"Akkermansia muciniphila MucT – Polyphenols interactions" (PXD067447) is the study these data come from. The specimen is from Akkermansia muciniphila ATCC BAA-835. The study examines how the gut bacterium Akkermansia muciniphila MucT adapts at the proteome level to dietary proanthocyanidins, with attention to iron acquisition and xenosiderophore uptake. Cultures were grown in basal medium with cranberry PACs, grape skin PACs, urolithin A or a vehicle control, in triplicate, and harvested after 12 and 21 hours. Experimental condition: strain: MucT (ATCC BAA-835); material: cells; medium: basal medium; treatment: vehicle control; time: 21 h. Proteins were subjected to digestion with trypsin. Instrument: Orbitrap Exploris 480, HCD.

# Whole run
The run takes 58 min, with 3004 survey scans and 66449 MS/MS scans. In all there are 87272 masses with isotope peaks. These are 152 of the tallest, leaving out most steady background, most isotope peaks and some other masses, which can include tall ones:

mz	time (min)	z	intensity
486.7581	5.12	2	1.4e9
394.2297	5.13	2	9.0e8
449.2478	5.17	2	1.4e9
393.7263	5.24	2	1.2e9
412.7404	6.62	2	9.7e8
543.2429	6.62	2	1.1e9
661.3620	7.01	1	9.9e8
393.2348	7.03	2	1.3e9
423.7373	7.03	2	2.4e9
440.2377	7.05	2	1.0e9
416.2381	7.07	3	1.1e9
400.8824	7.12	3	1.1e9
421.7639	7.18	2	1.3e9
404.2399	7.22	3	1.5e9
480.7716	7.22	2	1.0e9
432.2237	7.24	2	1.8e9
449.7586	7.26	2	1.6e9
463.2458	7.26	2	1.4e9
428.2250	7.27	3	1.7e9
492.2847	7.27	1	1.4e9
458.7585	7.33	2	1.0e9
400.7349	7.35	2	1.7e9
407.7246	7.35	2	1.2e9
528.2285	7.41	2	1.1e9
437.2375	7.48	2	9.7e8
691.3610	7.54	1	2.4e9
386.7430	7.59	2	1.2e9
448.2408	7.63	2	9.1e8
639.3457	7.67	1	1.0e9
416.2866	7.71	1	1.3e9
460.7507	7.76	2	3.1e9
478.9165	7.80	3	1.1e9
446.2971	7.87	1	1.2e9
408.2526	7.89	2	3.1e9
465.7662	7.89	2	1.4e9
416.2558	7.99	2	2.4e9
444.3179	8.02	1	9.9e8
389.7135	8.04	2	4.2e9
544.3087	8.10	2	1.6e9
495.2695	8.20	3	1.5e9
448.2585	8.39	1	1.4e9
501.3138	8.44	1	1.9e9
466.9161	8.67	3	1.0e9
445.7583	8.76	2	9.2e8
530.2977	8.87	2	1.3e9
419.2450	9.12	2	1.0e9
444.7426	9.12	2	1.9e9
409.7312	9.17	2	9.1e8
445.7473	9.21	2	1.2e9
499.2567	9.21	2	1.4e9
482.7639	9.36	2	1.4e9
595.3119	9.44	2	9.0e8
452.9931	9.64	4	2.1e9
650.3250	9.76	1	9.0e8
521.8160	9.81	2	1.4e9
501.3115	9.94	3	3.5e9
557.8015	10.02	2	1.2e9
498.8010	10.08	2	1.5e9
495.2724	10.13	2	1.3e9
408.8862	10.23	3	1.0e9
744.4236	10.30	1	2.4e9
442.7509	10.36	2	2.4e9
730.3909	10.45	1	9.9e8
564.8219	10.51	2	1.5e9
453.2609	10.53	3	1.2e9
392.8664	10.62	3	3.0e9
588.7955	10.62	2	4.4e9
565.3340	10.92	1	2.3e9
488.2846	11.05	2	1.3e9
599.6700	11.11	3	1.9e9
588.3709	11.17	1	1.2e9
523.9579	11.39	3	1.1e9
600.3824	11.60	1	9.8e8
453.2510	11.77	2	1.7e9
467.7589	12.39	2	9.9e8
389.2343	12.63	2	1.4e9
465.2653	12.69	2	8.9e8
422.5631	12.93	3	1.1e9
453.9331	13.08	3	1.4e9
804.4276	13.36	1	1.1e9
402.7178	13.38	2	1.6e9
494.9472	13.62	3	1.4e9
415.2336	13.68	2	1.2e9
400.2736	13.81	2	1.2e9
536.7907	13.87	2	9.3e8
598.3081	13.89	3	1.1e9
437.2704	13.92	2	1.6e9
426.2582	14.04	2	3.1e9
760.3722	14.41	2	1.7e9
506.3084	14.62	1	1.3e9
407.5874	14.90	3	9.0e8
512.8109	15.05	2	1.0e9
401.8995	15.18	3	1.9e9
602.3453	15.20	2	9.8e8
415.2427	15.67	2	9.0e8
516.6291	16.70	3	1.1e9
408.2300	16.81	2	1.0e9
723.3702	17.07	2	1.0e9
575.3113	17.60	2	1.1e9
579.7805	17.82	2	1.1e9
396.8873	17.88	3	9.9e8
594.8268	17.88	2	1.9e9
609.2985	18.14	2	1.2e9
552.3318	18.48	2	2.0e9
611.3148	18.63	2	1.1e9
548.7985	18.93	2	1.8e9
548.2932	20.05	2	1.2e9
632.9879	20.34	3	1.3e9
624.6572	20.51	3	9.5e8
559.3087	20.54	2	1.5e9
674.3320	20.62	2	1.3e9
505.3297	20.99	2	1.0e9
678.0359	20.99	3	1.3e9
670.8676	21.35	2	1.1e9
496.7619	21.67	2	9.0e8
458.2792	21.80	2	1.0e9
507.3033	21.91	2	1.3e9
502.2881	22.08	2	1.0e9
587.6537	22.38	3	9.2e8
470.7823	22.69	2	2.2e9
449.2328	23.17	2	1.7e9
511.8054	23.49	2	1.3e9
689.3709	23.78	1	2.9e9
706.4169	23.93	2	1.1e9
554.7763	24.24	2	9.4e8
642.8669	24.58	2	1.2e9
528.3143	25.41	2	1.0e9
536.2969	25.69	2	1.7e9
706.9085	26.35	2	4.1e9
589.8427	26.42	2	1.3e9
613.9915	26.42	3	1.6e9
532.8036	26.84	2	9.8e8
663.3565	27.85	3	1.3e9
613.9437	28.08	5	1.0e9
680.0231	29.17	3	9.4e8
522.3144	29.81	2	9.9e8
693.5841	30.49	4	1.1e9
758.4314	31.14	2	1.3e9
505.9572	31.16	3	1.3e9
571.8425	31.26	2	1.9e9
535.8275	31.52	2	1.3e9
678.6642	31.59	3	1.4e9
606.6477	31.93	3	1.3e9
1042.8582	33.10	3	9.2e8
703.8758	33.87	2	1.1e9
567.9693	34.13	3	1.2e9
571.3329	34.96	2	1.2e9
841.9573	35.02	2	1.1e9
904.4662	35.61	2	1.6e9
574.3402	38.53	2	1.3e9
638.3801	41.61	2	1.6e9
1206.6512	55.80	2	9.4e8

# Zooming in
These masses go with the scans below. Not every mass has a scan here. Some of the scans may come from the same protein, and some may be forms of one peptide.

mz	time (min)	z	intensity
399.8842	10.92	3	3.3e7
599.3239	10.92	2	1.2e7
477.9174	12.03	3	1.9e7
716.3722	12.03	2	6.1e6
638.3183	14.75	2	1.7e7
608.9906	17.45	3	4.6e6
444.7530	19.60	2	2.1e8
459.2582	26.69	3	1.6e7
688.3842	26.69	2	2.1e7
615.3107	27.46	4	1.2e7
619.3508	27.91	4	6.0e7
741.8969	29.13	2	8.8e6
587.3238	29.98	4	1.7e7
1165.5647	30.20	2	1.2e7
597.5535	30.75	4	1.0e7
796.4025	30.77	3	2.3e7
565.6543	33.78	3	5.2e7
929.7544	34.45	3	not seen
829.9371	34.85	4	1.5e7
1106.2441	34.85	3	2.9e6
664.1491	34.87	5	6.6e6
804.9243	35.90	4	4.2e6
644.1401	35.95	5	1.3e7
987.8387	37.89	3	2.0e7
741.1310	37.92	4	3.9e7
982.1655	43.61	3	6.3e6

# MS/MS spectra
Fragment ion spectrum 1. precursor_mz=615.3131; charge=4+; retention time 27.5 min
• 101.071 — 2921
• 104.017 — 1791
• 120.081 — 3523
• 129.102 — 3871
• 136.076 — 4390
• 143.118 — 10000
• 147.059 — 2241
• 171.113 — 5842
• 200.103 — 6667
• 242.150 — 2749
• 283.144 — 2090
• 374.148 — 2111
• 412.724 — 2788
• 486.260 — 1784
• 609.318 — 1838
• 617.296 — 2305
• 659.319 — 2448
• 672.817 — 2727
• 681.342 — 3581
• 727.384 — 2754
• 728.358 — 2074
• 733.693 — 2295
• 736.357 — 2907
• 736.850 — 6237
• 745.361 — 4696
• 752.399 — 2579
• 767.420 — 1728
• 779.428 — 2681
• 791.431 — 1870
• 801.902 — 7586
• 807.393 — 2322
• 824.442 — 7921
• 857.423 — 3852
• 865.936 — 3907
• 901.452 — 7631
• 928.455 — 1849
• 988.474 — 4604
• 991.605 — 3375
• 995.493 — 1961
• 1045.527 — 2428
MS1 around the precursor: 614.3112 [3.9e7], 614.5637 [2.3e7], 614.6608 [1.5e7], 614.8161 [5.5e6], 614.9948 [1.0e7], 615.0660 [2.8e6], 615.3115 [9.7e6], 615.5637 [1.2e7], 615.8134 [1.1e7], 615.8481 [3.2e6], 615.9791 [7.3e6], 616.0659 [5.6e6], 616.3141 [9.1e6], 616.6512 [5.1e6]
ID: GLAQLC[Propionamide]AQIQQTHQDASGSFRK
Confidence: highly likely
Fragment matches: immonium Q 101.071; immonium F 120.081; y1-H2O 129.102; a2 143.118; b2 171.113; internal-AQ 200.103; b3 242.150; internal-C[Propionamide]AQ 374.148; y11(2+) 617.296; y17(3+) 659.319; y12-NH3(2+) 672.817; y13-H2O(2+) 736.357; y13-NH3(2+) 736.850; y13(2+) 745.361; y7 752.399; y14(2+) 801.902; y15-NH3(2+) 857.423; y15(2+) 865.936; y16(2+) 901.452; y17(2+) 988.474; y9 995.493

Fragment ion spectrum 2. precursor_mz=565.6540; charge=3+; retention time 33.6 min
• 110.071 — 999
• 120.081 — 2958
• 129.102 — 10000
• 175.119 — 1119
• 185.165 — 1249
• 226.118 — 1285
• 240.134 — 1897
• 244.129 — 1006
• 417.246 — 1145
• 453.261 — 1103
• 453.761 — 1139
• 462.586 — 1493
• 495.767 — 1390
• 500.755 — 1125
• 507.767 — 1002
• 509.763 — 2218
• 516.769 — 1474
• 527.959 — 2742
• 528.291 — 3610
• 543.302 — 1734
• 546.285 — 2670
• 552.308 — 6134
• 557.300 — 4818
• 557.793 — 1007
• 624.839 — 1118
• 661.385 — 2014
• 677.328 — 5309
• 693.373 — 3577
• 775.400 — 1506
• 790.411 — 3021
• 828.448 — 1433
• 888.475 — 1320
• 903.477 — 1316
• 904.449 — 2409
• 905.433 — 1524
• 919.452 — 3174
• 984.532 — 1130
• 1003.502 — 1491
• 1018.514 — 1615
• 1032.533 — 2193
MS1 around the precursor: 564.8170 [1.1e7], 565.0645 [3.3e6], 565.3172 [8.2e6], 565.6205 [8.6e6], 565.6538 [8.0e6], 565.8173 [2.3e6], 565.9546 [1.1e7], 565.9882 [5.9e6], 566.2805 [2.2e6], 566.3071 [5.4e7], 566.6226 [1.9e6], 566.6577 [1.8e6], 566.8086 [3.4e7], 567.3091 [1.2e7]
ID: IPVHMIETINKLMR
Confidence: highly likely
Fragment matches: immonium H 110.071; y1 175.119; y11(3+) 462.586; y13(3+) 527.959; y13(3+) iso1 528.291; y10(2+) 624.839; y5 661.385; y11(2+) 693.373; b8-H2O 903.477
Probable second peptide in the scan: FKNEDASLLMELER [z=3] - y3 417.246; y4 546.285; y5 677.328; y6 790.411; b8 905.433; b9 1018.514

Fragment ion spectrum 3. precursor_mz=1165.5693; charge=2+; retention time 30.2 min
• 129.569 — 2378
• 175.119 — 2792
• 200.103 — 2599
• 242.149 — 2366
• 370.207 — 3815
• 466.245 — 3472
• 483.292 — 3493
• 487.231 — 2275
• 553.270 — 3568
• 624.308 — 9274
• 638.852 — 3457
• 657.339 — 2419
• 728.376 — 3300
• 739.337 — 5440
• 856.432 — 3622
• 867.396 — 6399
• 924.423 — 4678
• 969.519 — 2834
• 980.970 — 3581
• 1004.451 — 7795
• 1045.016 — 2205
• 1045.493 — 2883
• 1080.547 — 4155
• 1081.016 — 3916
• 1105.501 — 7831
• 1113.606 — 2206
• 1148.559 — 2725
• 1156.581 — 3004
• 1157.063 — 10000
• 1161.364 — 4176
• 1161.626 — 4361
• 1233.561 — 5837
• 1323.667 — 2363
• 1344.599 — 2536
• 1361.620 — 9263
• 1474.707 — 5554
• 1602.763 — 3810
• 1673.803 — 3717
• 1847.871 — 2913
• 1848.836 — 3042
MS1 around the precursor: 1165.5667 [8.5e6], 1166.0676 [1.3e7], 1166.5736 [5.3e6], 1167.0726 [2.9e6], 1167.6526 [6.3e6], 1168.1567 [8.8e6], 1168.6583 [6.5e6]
Against scan 1, the neutral mass is about 128.10 Da lighter. The peaks in common include that scan's b3. Shifted by that mass, divided by the ion's charge: that scan's y7 to 624.308 (y6 here), y9 to 867.396 (y8 here), y17(2+) to 924.423 (y16(2+) here).
ID: GLAQLC[Propionamide]AQIQQTHQDASGSFR
Confidence: highly likely
Fragment matches: y1 175.119; internal-AQ 200.103; b3 242.149; b4 370.207; y4 466.245; b5 483.292; internal-AQLC[Propionamide] 487.231; y5 553.270; y6 624.308; b6 657.339; b7 728.376; y7 739.337; b8 856.432; y8 867.396; y16(2+) 924.423; b9 969.519; y17(2+) 980.970; y9 1004.451; b10-NH3 1080.547; y10 1105.501; precursor-NH3(2+) 1157.063; y11 1233.561; y12-NH3 1344.599; y12 1361.620; y13 1474.707; y14 1602.763; y15 1673.803

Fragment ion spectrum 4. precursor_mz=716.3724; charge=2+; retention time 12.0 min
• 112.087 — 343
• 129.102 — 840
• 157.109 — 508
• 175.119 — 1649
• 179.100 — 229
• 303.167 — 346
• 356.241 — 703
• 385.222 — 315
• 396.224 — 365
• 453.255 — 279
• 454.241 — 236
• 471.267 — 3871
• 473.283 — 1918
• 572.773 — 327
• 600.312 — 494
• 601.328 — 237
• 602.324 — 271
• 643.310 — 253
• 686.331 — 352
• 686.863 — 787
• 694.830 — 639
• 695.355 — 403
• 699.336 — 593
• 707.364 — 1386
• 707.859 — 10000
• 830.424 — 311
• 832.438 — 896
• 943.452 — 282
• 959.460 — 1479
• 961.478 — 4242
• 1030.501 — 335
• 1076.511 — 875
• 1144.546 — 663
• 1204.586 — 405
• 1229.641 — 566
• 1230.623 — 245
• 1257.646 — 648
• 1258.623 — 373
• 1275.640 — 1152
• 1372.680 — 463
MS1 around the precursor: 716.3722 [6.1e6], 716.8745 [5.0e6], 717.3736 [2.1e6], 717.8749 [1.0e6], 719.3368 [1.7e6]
ID: RAKDEMVEANLR
Confidence: almost certain
Fragment matches: immonium R-NH3 112.087; y1-H2O 157.109; y1 175.119; b3 356.241; y3-NH3 385.222; b4-H2O 453.255; b4-NH3 454.241; b4 471.267; y4 473.283; b10(2+) 572.773; b5 600.312; y5 602.324; precursor-H2O(2+) 707.364; precursor-NH3(2+) 707.859; b7 830.424; y7 832.438; y8-H2O 943.452; b8 959.460; y8 961.478; b9 1030.501; y9 1076.511; b10 1144.546; y10 1204.586; b11 1257.646; y11-NH3 1258.623; y11 1275.640

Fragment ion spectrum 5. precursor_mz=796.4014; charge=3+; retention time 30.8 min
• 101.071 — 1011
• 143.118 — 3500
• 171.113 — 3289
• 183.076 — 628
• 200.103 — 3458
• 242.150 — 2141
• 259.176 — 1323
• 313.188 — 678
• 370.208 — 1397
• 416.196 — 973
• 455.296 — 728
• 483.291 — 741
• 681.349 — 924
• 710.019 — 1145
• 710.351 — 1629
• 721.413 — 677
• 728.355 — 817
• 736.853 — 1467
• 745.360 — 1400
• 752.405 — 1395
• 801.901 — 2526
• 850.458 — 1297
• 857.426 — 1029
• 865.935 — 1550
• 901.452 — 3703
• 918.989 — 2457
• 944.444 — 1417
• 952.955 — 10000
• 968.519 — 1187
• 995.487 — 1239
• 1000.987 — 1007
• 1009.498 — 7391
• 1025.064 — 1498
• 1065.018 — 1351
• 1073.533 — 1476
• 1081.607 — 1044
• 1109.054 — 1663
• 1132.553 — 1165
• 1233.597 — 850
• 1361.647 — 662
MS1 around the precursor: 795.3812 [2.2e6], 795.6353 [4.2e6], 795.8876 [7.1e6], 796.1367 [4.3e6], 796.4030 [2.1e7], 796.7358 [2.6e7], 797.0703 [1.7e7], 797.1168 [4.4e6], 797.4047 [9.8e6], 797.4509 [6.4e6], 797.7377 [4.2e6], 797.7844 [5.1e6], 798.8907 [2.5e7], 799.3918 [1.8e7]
Relative to scan 1, the neutral mass is about 71.04 Da lighter. The peaks in common include that scan's b2, b3, y7, y9, y13(2+), y14(2+), y15(2+) and y16(2+). Moved by the same mass, divided by the ion's charge: scan 1's y17(2+) to 952.955.
ID: GLAQLCAQIQQTHQDASGSFRK
Confidence: almost certain
Fragment matches: immonium Q 101.071; a2 143.118; b2 171.113; internal-AQ 200.103; b3 242.150; internal-LAQ 313.188; b4 370.208; internal-AQLC 416.196; a5 455.296; b5 483.291; y13-NH3(2+) 736.853; y13(2+) 745.360; y7 752.405; y14(2+) 801.901; y15-NH3(2+) 857.426; y15(2+) 865.935; y16(2+) 901.452; y17-NH3(2+) 944.444; y17(2+) 952.955; y9 995.487; y18-NH3(2+) 1000.987; y18(2+) 1009.498; y19-NH3(2+) 1065.018; y19(2+) 1073.533; y20(2+) 1109.054; y10 1132.553; y11 1233.597; y12 1361.647

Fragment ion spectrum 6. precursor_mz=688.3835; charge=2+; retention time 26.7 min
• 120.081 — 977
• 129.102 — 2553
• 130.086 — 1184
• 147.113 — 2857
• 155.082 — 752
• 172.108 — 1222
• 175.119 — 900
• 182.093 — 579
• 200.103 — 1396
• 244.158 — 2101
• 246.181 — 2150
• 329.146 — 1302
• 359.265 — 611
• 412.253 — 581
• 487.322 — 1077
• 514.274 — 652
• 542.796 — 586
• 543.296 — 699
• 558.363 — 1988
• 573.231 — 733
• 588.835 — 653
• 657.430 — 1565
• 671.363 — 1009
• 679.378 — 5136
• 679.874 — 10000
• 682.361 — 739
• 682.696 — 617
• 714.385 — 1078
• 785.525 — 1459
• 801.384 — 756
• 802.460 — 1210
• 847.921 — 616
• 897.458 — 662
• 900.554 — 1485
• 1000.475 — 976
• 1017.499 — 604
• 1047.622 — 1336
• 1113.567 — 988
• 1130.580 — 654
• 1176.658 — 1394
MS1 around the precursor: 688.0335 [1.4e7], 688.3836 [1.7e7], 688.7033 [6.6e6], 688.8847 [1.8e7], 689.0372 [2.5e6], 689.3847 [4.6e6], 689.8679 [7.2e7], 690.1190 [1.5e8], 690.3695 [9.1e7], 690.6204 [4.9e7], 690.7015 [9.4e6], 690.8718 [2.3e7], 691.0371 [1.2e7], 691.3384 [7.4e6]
ID: QAEFDKVAGALVK
Confidence: almost certain
Fragment matches: immonium F 120.081; y1-H2O 129.102; y1-NH3 130.086; y1 147.113; a2 172.108; b2-H2O 182.093; b2 200.103; y2 246.181; b3 329.146; y3 359.265; y5 487.322; y6 558.363; b5-H2O 573.231; y11(2+) 588.835; y7 657.430; precursor-H2O(2+) 679.378; precursor-NH3(2+) 679.874; y8 785.525; b7-NH3 801.384; y9 900.554; b10-NH3 1000.475; b10 1017.499; y10 1047.622; b11-NH3 1113.567; b11 1130.580; y11 1176.658

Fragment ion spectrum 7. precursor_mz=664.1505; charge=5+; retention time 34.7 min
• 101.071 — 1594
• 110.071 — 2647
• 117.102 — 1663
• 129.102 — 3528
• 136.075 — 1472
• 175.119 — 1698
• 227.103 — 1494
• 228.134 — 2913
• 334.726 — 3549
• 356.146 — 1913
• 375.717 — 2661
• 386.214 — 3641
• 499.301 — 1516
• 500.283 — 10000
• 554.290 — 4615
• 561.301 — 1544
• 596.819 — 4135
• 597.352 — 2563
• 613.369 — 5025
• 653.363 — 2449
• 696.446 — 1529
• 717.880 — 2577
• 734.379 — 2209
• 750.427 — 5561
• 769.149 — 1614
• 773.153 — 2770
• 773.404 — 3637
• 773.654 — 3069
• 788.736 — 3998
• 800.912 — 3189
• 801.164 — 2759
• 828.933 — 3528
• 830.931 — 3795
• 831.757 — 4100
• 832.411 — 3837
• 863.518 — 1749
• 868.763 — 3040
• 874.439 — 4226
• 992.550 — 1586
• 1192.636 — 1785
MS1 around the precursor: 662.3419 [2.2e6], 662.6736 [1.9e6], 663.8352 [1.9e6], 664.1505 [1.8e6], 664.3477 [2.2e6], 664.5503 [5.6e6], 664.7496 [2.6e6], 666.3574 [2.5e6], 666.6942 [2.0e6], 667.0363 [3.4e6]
ID: VQKQLVQEYGREPTPEEIAEEIHLPVER
Confidence: almost certain
Fragment matches: immonium Q 101.071; immonium H 110.071; immonium Y 136.075; y1 175.119; internal-EP 227.103; b2 228.134; internal-PEE 356.146; y6(2+) 375.717; y4 500.283; y14(3+) 554.290; y9(2+) 561.301; y10(2+) 596.819; y5 613.369; y11(2+) 653.363; b6 696.446; y12(2+) 717.880; y19(3+) 734.379; y6 750.427; y13-H2O(2+) 773.404; y20(3+) 788.736; b14(2+) 828.933; y14(2+) 830.931; y21(3+) 831.757; y7 863.518; y22(3+) 874.439; y8 992.550; y10 1192.636

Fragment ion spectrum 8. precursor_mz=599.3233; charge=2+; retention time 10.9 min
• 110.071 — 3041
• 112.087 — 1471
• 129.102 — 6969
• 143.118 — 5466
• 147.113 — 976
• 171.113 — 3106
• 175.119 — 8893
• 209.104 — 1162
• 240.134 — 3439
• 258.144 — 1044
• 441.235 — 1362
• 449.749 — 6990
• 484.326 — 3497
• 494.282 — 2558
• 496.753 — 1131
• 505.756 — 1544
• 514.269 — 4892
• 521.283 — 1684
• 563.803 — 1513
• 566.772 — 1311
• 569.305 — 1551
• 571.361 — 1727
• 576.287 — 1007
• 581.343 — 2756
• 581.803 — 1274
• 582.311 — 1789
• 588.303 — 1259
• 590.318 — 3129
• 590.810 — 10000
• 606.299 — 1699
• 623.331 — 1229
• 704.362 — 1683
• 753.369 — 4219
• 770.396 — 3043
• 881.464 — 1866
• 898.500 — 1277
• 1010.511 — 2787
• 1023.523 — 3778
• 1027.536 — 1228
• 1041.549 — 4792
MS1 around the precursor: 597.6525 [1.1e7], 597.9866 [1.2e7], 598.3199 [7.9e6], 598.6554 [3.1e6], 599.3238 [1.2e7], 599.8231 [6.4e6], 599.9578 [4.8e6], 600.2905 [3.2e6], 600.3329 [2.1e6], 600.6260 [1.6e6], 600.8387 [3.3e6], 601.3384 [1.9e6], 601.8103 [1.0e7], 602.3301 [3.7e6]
ID: AVEKFEYRR
Confidence: almost certain
Fragment matches: immonium R-NH3 112.087; a2 143.118; b2 171.113; y1 175.119; internal-EK-H2O 240.134; internal-EK 258.144; y6-NH3(2+) 441.235; y6(2+) 449.749; y3 494.282; y7-NH3(2+) 505.756; y7(2+) 514.269; y8(2+) 563.803; precursor-H2O(2+) 590.318; precursor-NH3(2+) 590.810; y4-NH3 606.299; y4 623.331; b6 704.362; y5-NH3 753.369; y5 770.396; y6-NH3 881.464; y6 898.500; y7-NH3 1010.511; b8 1023.523; y7 1027.536

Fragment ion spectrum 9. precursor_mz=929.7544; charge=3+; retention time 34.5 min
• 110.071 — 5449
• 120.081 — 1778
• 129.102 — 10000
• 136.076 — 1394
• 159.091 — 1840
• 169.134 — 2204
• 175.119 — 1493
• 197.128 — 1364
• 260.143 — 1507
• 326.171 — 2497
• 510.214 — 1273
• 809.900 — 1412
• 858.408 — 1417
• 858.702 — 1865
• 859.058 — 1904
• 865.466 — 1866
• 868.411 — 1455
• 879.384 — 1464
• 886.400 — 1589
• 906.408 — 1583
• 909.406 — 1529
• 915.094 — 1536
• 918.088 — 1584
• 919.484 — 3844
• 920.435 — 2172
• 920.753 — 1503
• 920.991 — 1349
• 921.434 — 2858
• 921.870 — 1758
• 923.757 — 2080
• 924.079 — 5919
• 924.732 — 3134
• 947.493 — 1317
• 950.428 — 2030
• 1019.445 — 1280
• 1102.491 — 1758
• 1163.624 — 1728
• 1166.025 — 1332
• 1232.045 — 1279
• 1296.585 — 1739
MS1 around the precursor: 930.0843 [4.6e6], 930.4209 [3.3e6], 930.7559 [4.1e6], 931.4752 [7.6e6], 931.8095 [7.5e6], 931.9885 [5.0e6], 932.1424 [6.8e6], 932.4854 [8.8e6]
ID: no confident match

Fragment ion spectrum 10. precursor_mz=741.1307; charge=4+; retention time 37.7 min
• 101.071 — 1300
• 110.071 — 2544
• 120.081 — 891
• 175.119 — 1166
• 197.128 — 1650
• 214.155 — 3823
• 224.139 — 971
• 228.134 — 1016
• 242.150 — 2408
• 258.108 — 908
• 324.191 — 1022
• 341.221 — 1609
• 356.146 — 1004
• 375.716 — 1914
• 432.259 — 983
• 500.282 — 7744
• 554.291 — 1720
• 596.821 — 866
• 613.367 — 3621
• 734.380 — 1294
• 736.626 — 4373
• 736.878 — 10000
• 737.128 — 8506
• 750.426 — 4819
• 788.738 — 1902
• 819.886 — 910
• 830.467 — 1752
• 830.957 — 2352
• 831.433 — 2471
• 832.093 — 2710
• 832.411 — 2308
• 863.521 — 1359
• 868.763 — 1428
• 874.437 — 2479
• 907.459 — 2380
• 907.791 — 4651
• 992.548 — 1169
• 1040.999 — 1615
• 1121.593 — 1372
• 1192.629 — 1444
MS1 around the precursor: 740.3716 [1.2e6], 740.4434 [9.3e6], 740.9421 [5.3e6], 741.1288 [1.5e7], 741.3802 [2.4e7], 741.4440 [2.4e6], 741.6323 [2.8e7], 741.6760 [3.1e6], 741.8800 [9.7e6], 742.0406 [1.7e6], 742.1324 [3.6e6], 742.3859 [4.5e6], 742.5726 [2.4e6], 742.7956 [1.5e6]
Against scan 7, this peptide measures about 355.22 Da lighter. The peaks in common include that scan's y7, y8, y10, y10(2+), y14(3+), y19(3+), y20(3+) and y22(3+). Shifted by that mass: scan 7's b6 to 341.221 (b3 here).
ID: QLVQEYGREPTPEEIAEEIHLPVER
Confidence: almost certain
Fragment matches: a1 101.071; immonium H 110.071; y1 175.119; internal-PV 197.128; a2 214.155; b2-H2O 224.139; internal-VQ 228.134; b2 242.150; internal-QE 258.108; b3-NH3 324.191; b3 341.221; internal-PEE 356.146; y6(2+) 375.716; y7(2+) 432.259; y4 500.282; y14(3+) 554.291; y10(2+) 596.821; y5 613.367; y19(3+) 734.380; precursor-H2O(4+) 736.626; precursor-NH3(4+) 736.878; precursor-NH3(4+) iso1 737.128; y6 750.426; y20(3+) 788.738; b14-H2O(2+) 819.886; y7 863.521; y22(3+) 874.437; y23(3+) 907.459; y23(3+) iso1 907.791; y8 992.548; b18-H2O(2+) 1040.999; y9 1121.593; y10 1192.629

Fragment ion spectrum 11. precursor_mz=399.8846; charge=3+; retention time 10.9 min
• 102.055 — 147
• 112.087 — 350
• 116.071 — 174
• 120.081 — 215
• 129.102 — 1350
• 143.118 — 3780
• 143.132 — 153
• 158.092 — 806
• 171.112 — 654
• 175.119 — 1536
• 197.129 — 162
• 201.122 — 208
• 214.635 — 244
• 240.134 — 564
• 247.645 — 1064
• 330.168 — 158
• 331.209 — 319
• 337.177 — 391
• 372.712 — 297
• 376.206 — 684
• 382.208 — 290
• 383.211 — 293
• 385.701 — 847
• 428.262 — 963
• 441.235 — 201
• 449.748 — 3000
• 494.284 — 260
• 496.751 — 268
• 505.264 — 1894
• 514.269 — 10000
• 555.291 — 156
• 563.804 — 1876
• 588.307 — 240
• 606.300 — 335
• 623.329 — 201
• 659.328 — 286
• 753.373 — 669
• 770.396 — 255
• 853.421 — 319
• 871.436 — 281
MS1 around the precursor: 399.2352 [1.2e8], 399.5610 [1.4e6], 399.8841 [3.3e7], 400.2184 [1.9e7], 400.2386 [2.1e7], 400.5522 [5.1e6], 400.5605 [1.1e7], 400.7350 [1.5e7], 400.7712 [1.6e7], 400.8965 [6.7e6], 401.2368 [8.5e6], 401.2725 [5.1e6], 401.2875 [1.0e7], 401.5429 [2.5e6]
Same neutral mass as scan 8, in a different charge state and at about the same time. Recurring here: that scan's b2, y1, y3, y4, y5, y6(2+), y7(2+) and y8(2+).
ID: AVEKFEYRR
Confidence: almost certain
Fragment matches: immonium E 102.055; immonium R-NH3 112.087; immonium F 120.081; a2 143.118; y1-NH3 158.092; b2 171.112; y1 175.119; y3(2+) 247.645; y8(3+) 376.206; y5(2+) 385.701; y6-NH3(2+) 441.235; y6(2+) 449.748; y3 494.284; y7-H2O(2+) 505.264; y7(2+) 514.269; y8-NH3(2+) 555.291; y8(2+) 563.804; y4-NH3 606.300; y4 623.329; y5-NH3 753.373; y5 770.396

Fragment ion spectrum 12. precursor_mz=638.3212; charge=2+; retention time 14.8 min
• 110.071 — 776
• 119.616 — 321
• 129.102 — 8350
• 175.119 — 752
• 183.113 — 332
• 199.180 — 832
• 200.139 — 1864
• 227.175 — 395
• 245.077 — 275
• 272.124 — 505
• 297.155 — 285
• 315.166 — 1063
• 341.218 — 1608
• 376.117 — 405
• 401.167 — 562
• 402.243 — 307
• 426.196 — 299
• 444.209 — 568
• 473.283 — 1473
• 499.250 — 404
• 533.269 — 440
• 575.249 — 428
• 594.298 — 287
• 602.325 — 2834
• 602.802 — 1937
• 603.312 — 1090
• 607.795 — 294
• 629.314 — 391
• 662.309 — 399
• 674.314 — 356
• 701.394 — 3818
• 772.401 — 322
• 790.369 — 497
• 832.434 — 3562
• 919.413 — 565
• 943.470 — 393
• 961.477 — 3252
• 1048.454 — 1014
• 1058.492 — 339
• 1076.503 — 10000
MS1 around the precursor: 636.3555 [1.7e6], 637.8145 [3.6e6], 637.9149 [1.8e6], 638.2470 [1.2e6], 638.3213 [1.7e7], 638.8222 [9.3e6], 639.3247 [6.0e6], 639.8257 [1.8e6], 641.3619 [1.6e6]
Relative to scan 4, this peptide measures about 156.10 Da lighter. The peaks in common include scan 4's y1, y4, y5, y7, y8 and y9. Shifted by that mass: that scan's b3 to 200.139 (b2 here), b4 to 315.166 (b3 here), b5 to 444.209 (b4 here), b7 to 674.314 (b6 here).
ID: AKDEMVEANLR
Confidence: almost certain
Fragment matches: y1 175.119; b2-NH3 183.113; b2 200.139; internal-DE 245.077; b3-H2O 297.155; b3 315.166; internal-DEM 376.117; y3 402.243; b4-H2O 426.196; b4 444.209; y4 473.283; b5 575.249; y5 602.325; y10(2+) 602.802; precursor-H2O(2+) 629.314; b6 674.314; y6 701.394; y7 832.434; y8-H2O 943.470; y8 961.477; y9-H2O 1058.492; y9 1076.503
Probable second peptide in the scan: LLEEQEAEASR [z=2] - b2 227.175; y5 533.269; y6 662.309; y7 790.369; y8 919.413; y9 1048.454

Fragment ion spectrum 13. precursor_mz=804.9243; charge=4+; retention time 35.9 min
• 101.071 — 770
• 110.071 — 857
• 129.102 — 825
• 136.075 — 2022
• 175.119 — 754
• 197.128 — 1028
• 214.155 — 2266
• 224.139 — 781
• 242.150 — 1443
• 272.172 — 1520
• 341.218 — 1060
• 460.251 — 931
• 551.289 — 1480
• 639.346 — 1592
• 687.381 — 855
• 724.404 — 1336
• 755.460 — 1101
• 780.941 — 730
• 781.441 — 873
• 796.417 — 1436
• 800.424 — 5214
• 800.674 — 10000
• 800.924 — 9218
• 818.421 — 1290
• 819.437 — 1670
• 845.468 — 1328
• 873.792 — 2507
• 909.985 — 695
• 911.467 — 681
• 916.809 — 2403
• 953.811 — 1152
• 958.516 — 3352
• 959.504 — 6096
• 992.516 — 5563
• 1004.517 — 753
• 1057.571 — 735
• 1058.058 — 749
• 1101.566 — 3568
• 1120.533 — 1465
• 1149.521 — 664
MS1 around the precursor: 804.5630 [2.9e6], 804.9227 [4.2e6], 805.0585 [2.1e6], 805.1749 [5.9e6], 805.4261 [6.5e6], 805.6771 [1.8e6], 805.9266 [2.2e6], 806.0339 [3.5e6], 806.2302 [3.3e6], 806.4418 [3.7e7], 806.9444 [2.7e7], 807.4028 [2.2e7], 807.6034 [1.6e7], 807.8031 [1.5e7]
Against scan 10, this peptide measures about 255.17 Da heavier. The peaks in common include that scan's b2, b3 and y1. Moved by the same mass, divided by the ion's charge: that scan's y4 to 755.460 (y6 here), y10(2+) to 724.404 (y12(2+) here), y14(3+) to 639.346 (y16(3+) here), y19(3+) to 819.437 (y21(3+) here), y20(3+) to 873.792 (y22(3+) here).
ID: QLVQEYGREPTPEEIAEEIHLPVERVR
Confidence: almost certain
Fragment matches: a1 101.071; immonium H 110.071; immonium Y 136.075; y1 175.119; internal-PV 197.128; a2 214.155; b2-H2O 224.139; b2 242.150; b3 341.218; y16(3+) 639.346; y12(2+) 724.404; y6 755.460; y13(2+) 780.941; y13(2+) iso1 781.441; y20(3+) 800.424; precursor-NH3(4+) 800.674; precursor-NH3(4+) iso1 800.924; y21(3+) 819.437; y14(2+) 845.468; y22(3+) 873.792; y15(2+) 909.985; y23(3+) 916.809; y16(2+) 958.516; y24(3+) 959.504; y25(3+) 992.516; y18(2+) 1057.571

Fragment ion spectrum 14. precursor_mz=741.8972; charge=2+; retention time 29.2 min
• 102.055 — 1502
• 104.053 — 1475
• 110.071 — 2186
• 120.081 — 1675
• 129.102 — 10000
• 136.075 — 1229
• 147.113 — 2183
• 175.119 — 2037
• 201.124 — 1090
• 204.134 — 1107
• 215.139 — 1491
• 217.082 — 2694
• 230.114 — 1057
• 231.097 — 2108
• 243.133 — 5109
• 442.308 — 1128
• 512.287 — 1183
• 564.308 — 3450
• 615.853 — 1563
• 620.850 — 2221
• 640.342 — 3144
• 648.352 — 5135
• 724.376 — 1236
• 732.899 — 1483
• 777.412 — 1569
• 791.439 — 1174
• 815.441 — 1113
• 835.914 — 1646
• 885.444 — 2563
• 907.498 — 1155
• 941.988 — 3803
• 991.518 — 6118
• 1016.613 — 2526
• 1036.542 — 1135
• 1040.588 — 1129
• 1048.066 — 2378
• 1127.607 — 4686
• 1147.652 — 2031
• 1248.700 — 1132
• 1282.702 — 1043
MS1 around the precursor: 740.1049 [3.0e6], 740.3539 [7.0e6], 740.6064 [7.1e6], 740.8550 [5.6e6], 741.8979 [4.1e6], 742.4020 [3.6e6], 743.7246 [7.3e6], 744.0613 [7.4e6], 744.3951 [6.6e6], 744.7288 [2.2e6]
ID: ISKIKGFLEMTES
Confidence: highly likely
Fragment matches: immonium E 102.055; immonium M 104.053; immonium F 120.081; b2 201.124; y2-H2O 217.082; b11-H2O(2+) 615.853; precursor-H2O(2+) 732.899; b9 1016.613; b10 1147.652; b11 1248.700

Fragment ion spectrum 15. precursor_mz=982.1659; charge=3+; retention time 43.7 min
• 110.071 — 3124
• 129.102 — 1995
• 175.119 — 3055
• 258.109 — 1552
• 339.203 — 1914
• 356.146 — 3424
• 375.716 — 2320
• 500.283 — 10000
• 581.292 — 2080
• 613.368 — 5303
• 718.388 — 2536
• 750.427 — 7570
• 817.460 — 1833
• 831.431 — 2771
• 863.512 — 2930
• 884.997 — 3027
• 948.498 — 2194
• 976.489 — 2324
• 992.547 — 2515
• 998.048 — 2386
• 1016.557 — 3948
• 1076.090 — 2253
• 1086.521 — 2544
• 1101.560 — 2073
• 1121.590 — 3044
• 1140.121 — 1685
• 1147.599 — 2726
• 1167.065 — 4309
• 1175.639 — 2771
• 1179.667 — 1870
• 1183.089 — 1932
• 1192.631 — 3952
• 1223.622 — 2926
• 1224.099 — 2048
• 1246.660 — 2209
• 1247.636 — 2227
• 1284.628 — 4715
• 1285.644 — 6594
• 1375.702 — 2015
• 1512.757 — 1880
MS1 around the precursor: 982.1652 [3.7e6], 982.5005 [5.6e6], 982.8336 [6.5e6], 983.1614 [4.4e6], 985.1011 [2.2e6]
Against scan 10, the neutral mass is about 17.02 Da lighter. Shared peaks include scan 10's y4, y5, y6, y6(2+), y7, y8, y9 and y10.
ID: [Gln->pyro-Glu]-QLVQEYGREPTPEEIAEEIHLPVER
Confidence: highly likely
Fragment matches: immonium H 110.071; y1 175.119; internal-QE 258.109; internal-PEE 356.146; y6(2+) 375.716; y4 500.283; b5 581.292; y5 613.368; y6 750.427; y7 863.512; precursor-NH3(3+) 976.489; y8 992.547; b9 1086.521; y9 1121.590; y10 1192.631; b11 1284.628

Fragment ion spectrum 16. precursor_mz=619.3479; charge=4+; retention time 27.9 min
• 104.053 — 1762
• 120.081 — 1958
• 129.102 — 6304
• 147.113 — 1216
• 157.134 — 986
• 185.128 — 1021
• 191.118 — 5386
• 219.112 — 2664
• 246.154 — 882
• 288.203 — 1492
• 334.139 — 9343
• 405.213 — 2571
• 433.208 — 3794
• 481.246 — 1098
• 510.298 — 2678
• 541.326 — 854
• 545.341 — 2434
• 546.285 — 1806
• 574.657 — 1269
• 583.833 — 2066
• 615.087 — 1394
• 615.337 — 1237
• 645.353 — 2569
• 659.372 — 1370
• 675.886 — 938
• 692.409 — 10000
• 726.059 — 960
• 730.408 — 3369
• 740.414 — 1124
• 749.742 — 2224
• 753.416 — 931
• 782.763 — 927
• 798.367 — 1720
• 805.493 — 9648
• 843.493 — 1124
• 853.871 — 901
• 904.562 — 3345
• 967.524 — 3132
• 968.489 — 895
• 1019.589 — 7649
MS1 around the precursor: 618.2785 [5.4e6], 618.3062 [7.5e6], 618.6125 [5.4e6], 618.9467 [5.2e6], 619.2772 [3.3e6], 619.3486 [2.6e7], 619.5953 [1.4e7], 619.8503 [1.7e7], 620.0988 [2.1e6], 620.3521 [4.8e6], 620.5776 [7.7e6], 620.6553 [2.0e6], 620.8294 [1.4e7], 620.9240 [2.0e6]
ID: KVALEPDNKELKEHLAELELR
Confidence: almost certain
Fragment matches: y2 288.203; b5 541.326; y14(3+) 574.657; precursor-NH3(4+) 615.087; precursor-NH3(4+) iso1 615.337; y16(3+) 645.353; y5 659.372; y11(2+) 675.886; y18(3+) 726.059; y6 730.408; y12(2+) 740.414; y19(3+) 749.742; b7 753.416; y20(3+) 782.763; y7 843.493; y16(2+) 967.524

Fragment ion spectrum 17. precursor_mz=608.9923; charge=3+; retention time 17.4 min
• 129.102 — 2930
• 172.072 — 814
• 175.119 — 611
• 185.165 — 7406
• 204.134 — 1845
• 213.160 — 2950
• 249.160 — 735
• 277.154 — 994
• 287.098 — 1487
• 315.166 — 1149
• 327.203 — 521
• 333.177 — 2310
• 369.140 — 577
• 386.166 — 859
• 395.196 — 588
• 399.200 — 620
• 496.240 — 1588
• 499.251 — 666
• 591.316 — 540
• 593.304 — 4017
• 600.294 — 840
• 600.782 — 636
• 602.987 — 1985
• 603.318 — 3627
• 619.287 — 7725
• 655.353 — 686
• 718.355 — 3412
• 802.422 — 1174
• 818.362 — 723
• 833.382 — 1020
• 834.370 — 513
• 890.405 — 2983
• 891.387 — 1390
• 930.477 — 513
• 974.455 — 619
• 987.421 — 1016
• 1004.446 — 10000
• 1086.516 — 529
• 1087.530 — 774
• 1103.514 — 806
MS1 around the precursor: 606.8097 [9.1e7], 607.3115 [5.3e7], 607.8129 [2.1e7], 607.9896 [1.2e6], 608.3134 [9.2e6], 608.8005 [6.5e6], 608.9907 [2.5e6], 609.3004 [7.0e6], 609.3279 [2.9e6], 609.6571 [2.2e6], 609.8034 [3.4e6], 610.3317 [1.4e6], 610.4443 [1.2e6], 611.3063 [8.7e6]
ID: unidentified
Part of the spectrum fits: IVNGDVPESMR [z=2] - y1 175.119; b2 213.160; b3 327.203; b5 499.251; y5 619.287; y6 718.355; y7 833.382; y8 890.405; y9 1004.446; y10 1103.514

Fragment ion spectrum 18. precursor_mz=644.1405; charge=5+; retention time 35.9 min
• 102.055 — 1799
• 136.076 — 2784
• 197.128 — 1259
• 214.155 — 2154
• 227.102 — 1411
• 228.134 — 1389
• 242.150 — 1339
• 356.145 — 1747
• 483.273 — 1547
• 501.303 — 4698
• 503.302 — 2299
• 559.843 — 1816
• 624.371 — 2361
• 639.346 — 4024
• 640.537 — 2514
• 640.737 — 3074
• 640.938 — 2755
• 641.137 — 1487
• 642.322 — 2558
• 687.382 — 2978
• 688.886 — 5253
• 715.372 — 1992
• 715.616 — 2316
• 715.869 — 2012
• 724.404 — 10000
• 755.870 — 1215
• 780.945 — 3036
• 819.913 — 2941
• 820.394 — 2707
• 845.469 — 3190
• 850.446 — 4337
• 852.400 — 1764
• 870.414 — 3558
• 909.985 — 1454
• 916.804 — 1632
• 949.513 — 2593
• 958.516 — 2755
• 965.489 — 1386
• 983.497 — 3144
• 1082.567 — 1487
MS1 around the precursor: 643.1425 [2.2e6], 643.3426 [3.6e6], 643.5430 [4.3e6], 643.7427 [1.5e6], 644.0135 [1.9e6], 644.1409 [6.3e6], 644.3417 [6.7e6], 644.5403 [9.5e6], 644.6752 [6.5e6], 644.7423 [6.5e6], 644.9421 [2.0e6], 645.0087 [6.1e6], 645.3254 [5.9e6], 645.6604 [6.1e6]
Same neutral mass as scan 13, in a different charge state and at about the same time. The peaks in common include scan 13's b2, y12(2+), y13(2+), y14(2+), y15(2+), y16(2+), y16(3+) and y23(3+).
ID: QLVQEYGREPTPEEIAEEIHLPVERVR
Confidence: highly likely
Fragment matches: immonium E 102.055; immonium Y 136.076; internal-PV 197.128; a2 214.155; internal-EP 227.102; internal-VQ 228.134; b2 242.150; internal-PEE 356.145; y12(3+) 483.273; y8(2+) 503.302; y9(2+) 559.843; y10(2+) 624.371; y16(3+) 639.346; precursor-H2O(5+) 640.537; precursor-NH3(5+) 640.737; precursor-NH3(5+) iso1 640.938; precursor-NH3(5+) iso2 641.137; b11-H2O(2+) 642.322; y11(2+) 688.886; y12(2+) 724.404; b13-NH3(2+) 755.870; y13(2+) 780.945; y14(2+) 845.469; y15(2+) 909.985; y23(3+) 916.804; y16-H2O(2+) 949.513; y16(2+) 958.516

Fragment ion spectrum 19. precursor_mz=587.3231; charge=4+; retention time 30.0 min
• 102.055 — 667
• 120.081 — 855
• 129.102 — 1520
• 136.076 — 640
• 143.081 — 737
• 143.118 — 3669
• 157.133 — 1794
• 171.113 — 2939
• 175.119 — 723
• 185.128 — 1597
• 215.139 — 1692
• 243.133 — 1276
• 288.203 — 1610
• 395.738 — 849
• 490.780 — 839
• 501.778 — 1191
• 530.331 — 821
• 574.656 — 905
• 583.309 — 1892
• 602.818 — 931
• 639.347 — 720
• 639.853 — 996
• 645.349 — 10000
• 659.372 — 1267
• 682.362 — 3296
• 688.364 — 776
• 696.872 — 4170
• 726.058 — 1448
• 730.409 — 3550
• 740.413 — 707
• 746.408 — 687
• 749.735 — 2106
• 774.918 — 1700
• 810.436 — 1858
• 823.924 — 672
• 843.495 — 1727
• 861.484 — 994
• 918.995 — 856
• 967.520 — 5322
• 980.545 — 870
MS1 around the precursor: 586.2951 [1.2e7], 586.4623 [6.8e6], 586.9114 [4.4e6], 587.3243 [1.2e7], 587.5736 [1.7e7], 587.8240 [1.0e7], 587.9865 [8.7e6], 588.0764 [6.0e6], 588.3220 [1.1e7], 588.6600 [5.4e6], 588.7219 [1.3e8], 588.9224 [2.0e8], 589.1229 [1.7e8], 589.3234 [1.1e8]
Compared with scan 16, the neutral mass is about 128.10 Da lighter. Shared peaks include that scan's y6, y7, y12(2+), y14(3+), y16(2+), y16(3+), y18(3+) and y19(3+).
ID: VALEPDNKELKEHLAELELR
Confidence: almost certain
Fragment matches: immonium E 102.055; a2 143.118; internal-AL-CO 157.133; b2 171.113; y1 175.119; internal-AL 185.128; internal-LE-CO 215.139; internal-LE 243.133; y2 288.203; y8(2+) 490.780; y4 530.331; y14(3+) 574.656; y16(3+) 645.349; y5 659.372; y17(3+) 688.364; y18(3+) 726.058; y6 730.409; y12(2+) 740.413; y19(3+) 749.735; y7 843.495; y14(2+) 861.484; y15(2+) 918.995; y16(2+) 967.520; y8 980.545

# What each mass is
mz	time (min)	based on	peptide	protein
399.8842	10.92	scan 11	AVEKFEYRR	sigA
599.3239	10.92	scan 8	AVEKFEYRR	sigA
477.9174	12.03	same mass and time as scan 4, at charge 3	RAKDEMVEANLR	sigA
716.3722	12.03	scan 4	RAKDEMVEANLR	sigA
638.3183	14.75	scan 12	AKDEMVEANLR	sigA
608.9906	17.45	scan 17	unknown	-
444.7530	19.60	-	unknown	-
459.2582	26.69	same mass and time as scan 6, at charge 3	QAEFDKVAGALVK	sigA
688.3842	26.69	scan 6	QAEFDKVAGALVK	sigA
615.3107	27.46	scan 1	GLAQLC[Propionamide]AQIQQTHQDASGSFRK	sigA
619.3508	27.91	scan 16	KVALEPDNKELKEHLAELELR	sigA
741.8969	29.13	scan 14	ISKIKGFLEMTES	sigA
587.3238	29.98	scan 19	VALEPDNKELKEHLAELELR	sigA
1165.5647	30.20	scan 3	GLAQLC[Propionamide]AQIQQTHQDASGSFR	sigA
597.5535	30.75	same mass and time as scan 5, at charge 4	GLAQLCAQIQQTHQDASGSFRK	sigA
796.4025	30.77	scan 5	GLAQLCAQIQQTHQDASGSFRK	sigA
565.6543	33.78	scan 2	IPVHMIETINKLMR	sigA
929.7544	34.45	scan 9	unknown	-
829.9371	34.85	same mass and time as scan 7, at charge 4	VQKQLVQEYGREPTPEEIAEEIHLPVER	sigA
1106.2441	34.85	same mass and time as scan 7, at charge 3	VQKQLVQEYGREPTPEEIAEEIHLPVER	sigA
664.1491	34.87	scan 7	VQKQLVQEYGREPTPEEIAEEIHLPVER	sigA
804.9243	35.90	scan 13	QLVQEYGREPTPEEIAEEIHLPVERVR	sigA
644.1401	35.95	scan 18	QLVQEYGREPTPEEIAEEIHLPVERVR	sigA
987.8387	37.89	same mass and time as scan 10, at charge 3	QLVQEYGREPTPEEIAEEIHLPVER	sigA
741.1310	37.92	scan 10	QLVQEYGREPTPEEIAEEIHLPVER	sigA
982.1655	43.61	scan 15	[Gln->pyro-Glu]-QLVQEYGREPTPEEIAEEIHLPVER	sigA

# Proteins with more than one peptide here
- Scans 1, 2, 3, 4, 5, 6, 7, 8, 10, 11, 12, 13, 14, 15, 16, 18 and 19: 13 peptides of RNA polymerase sigma factor SigA (sigA, B2UM02). These scans cover residues 322-343, 358-370, 402-422, 446-457, 487-495, 524-567 and 676-688 of its 688 residues.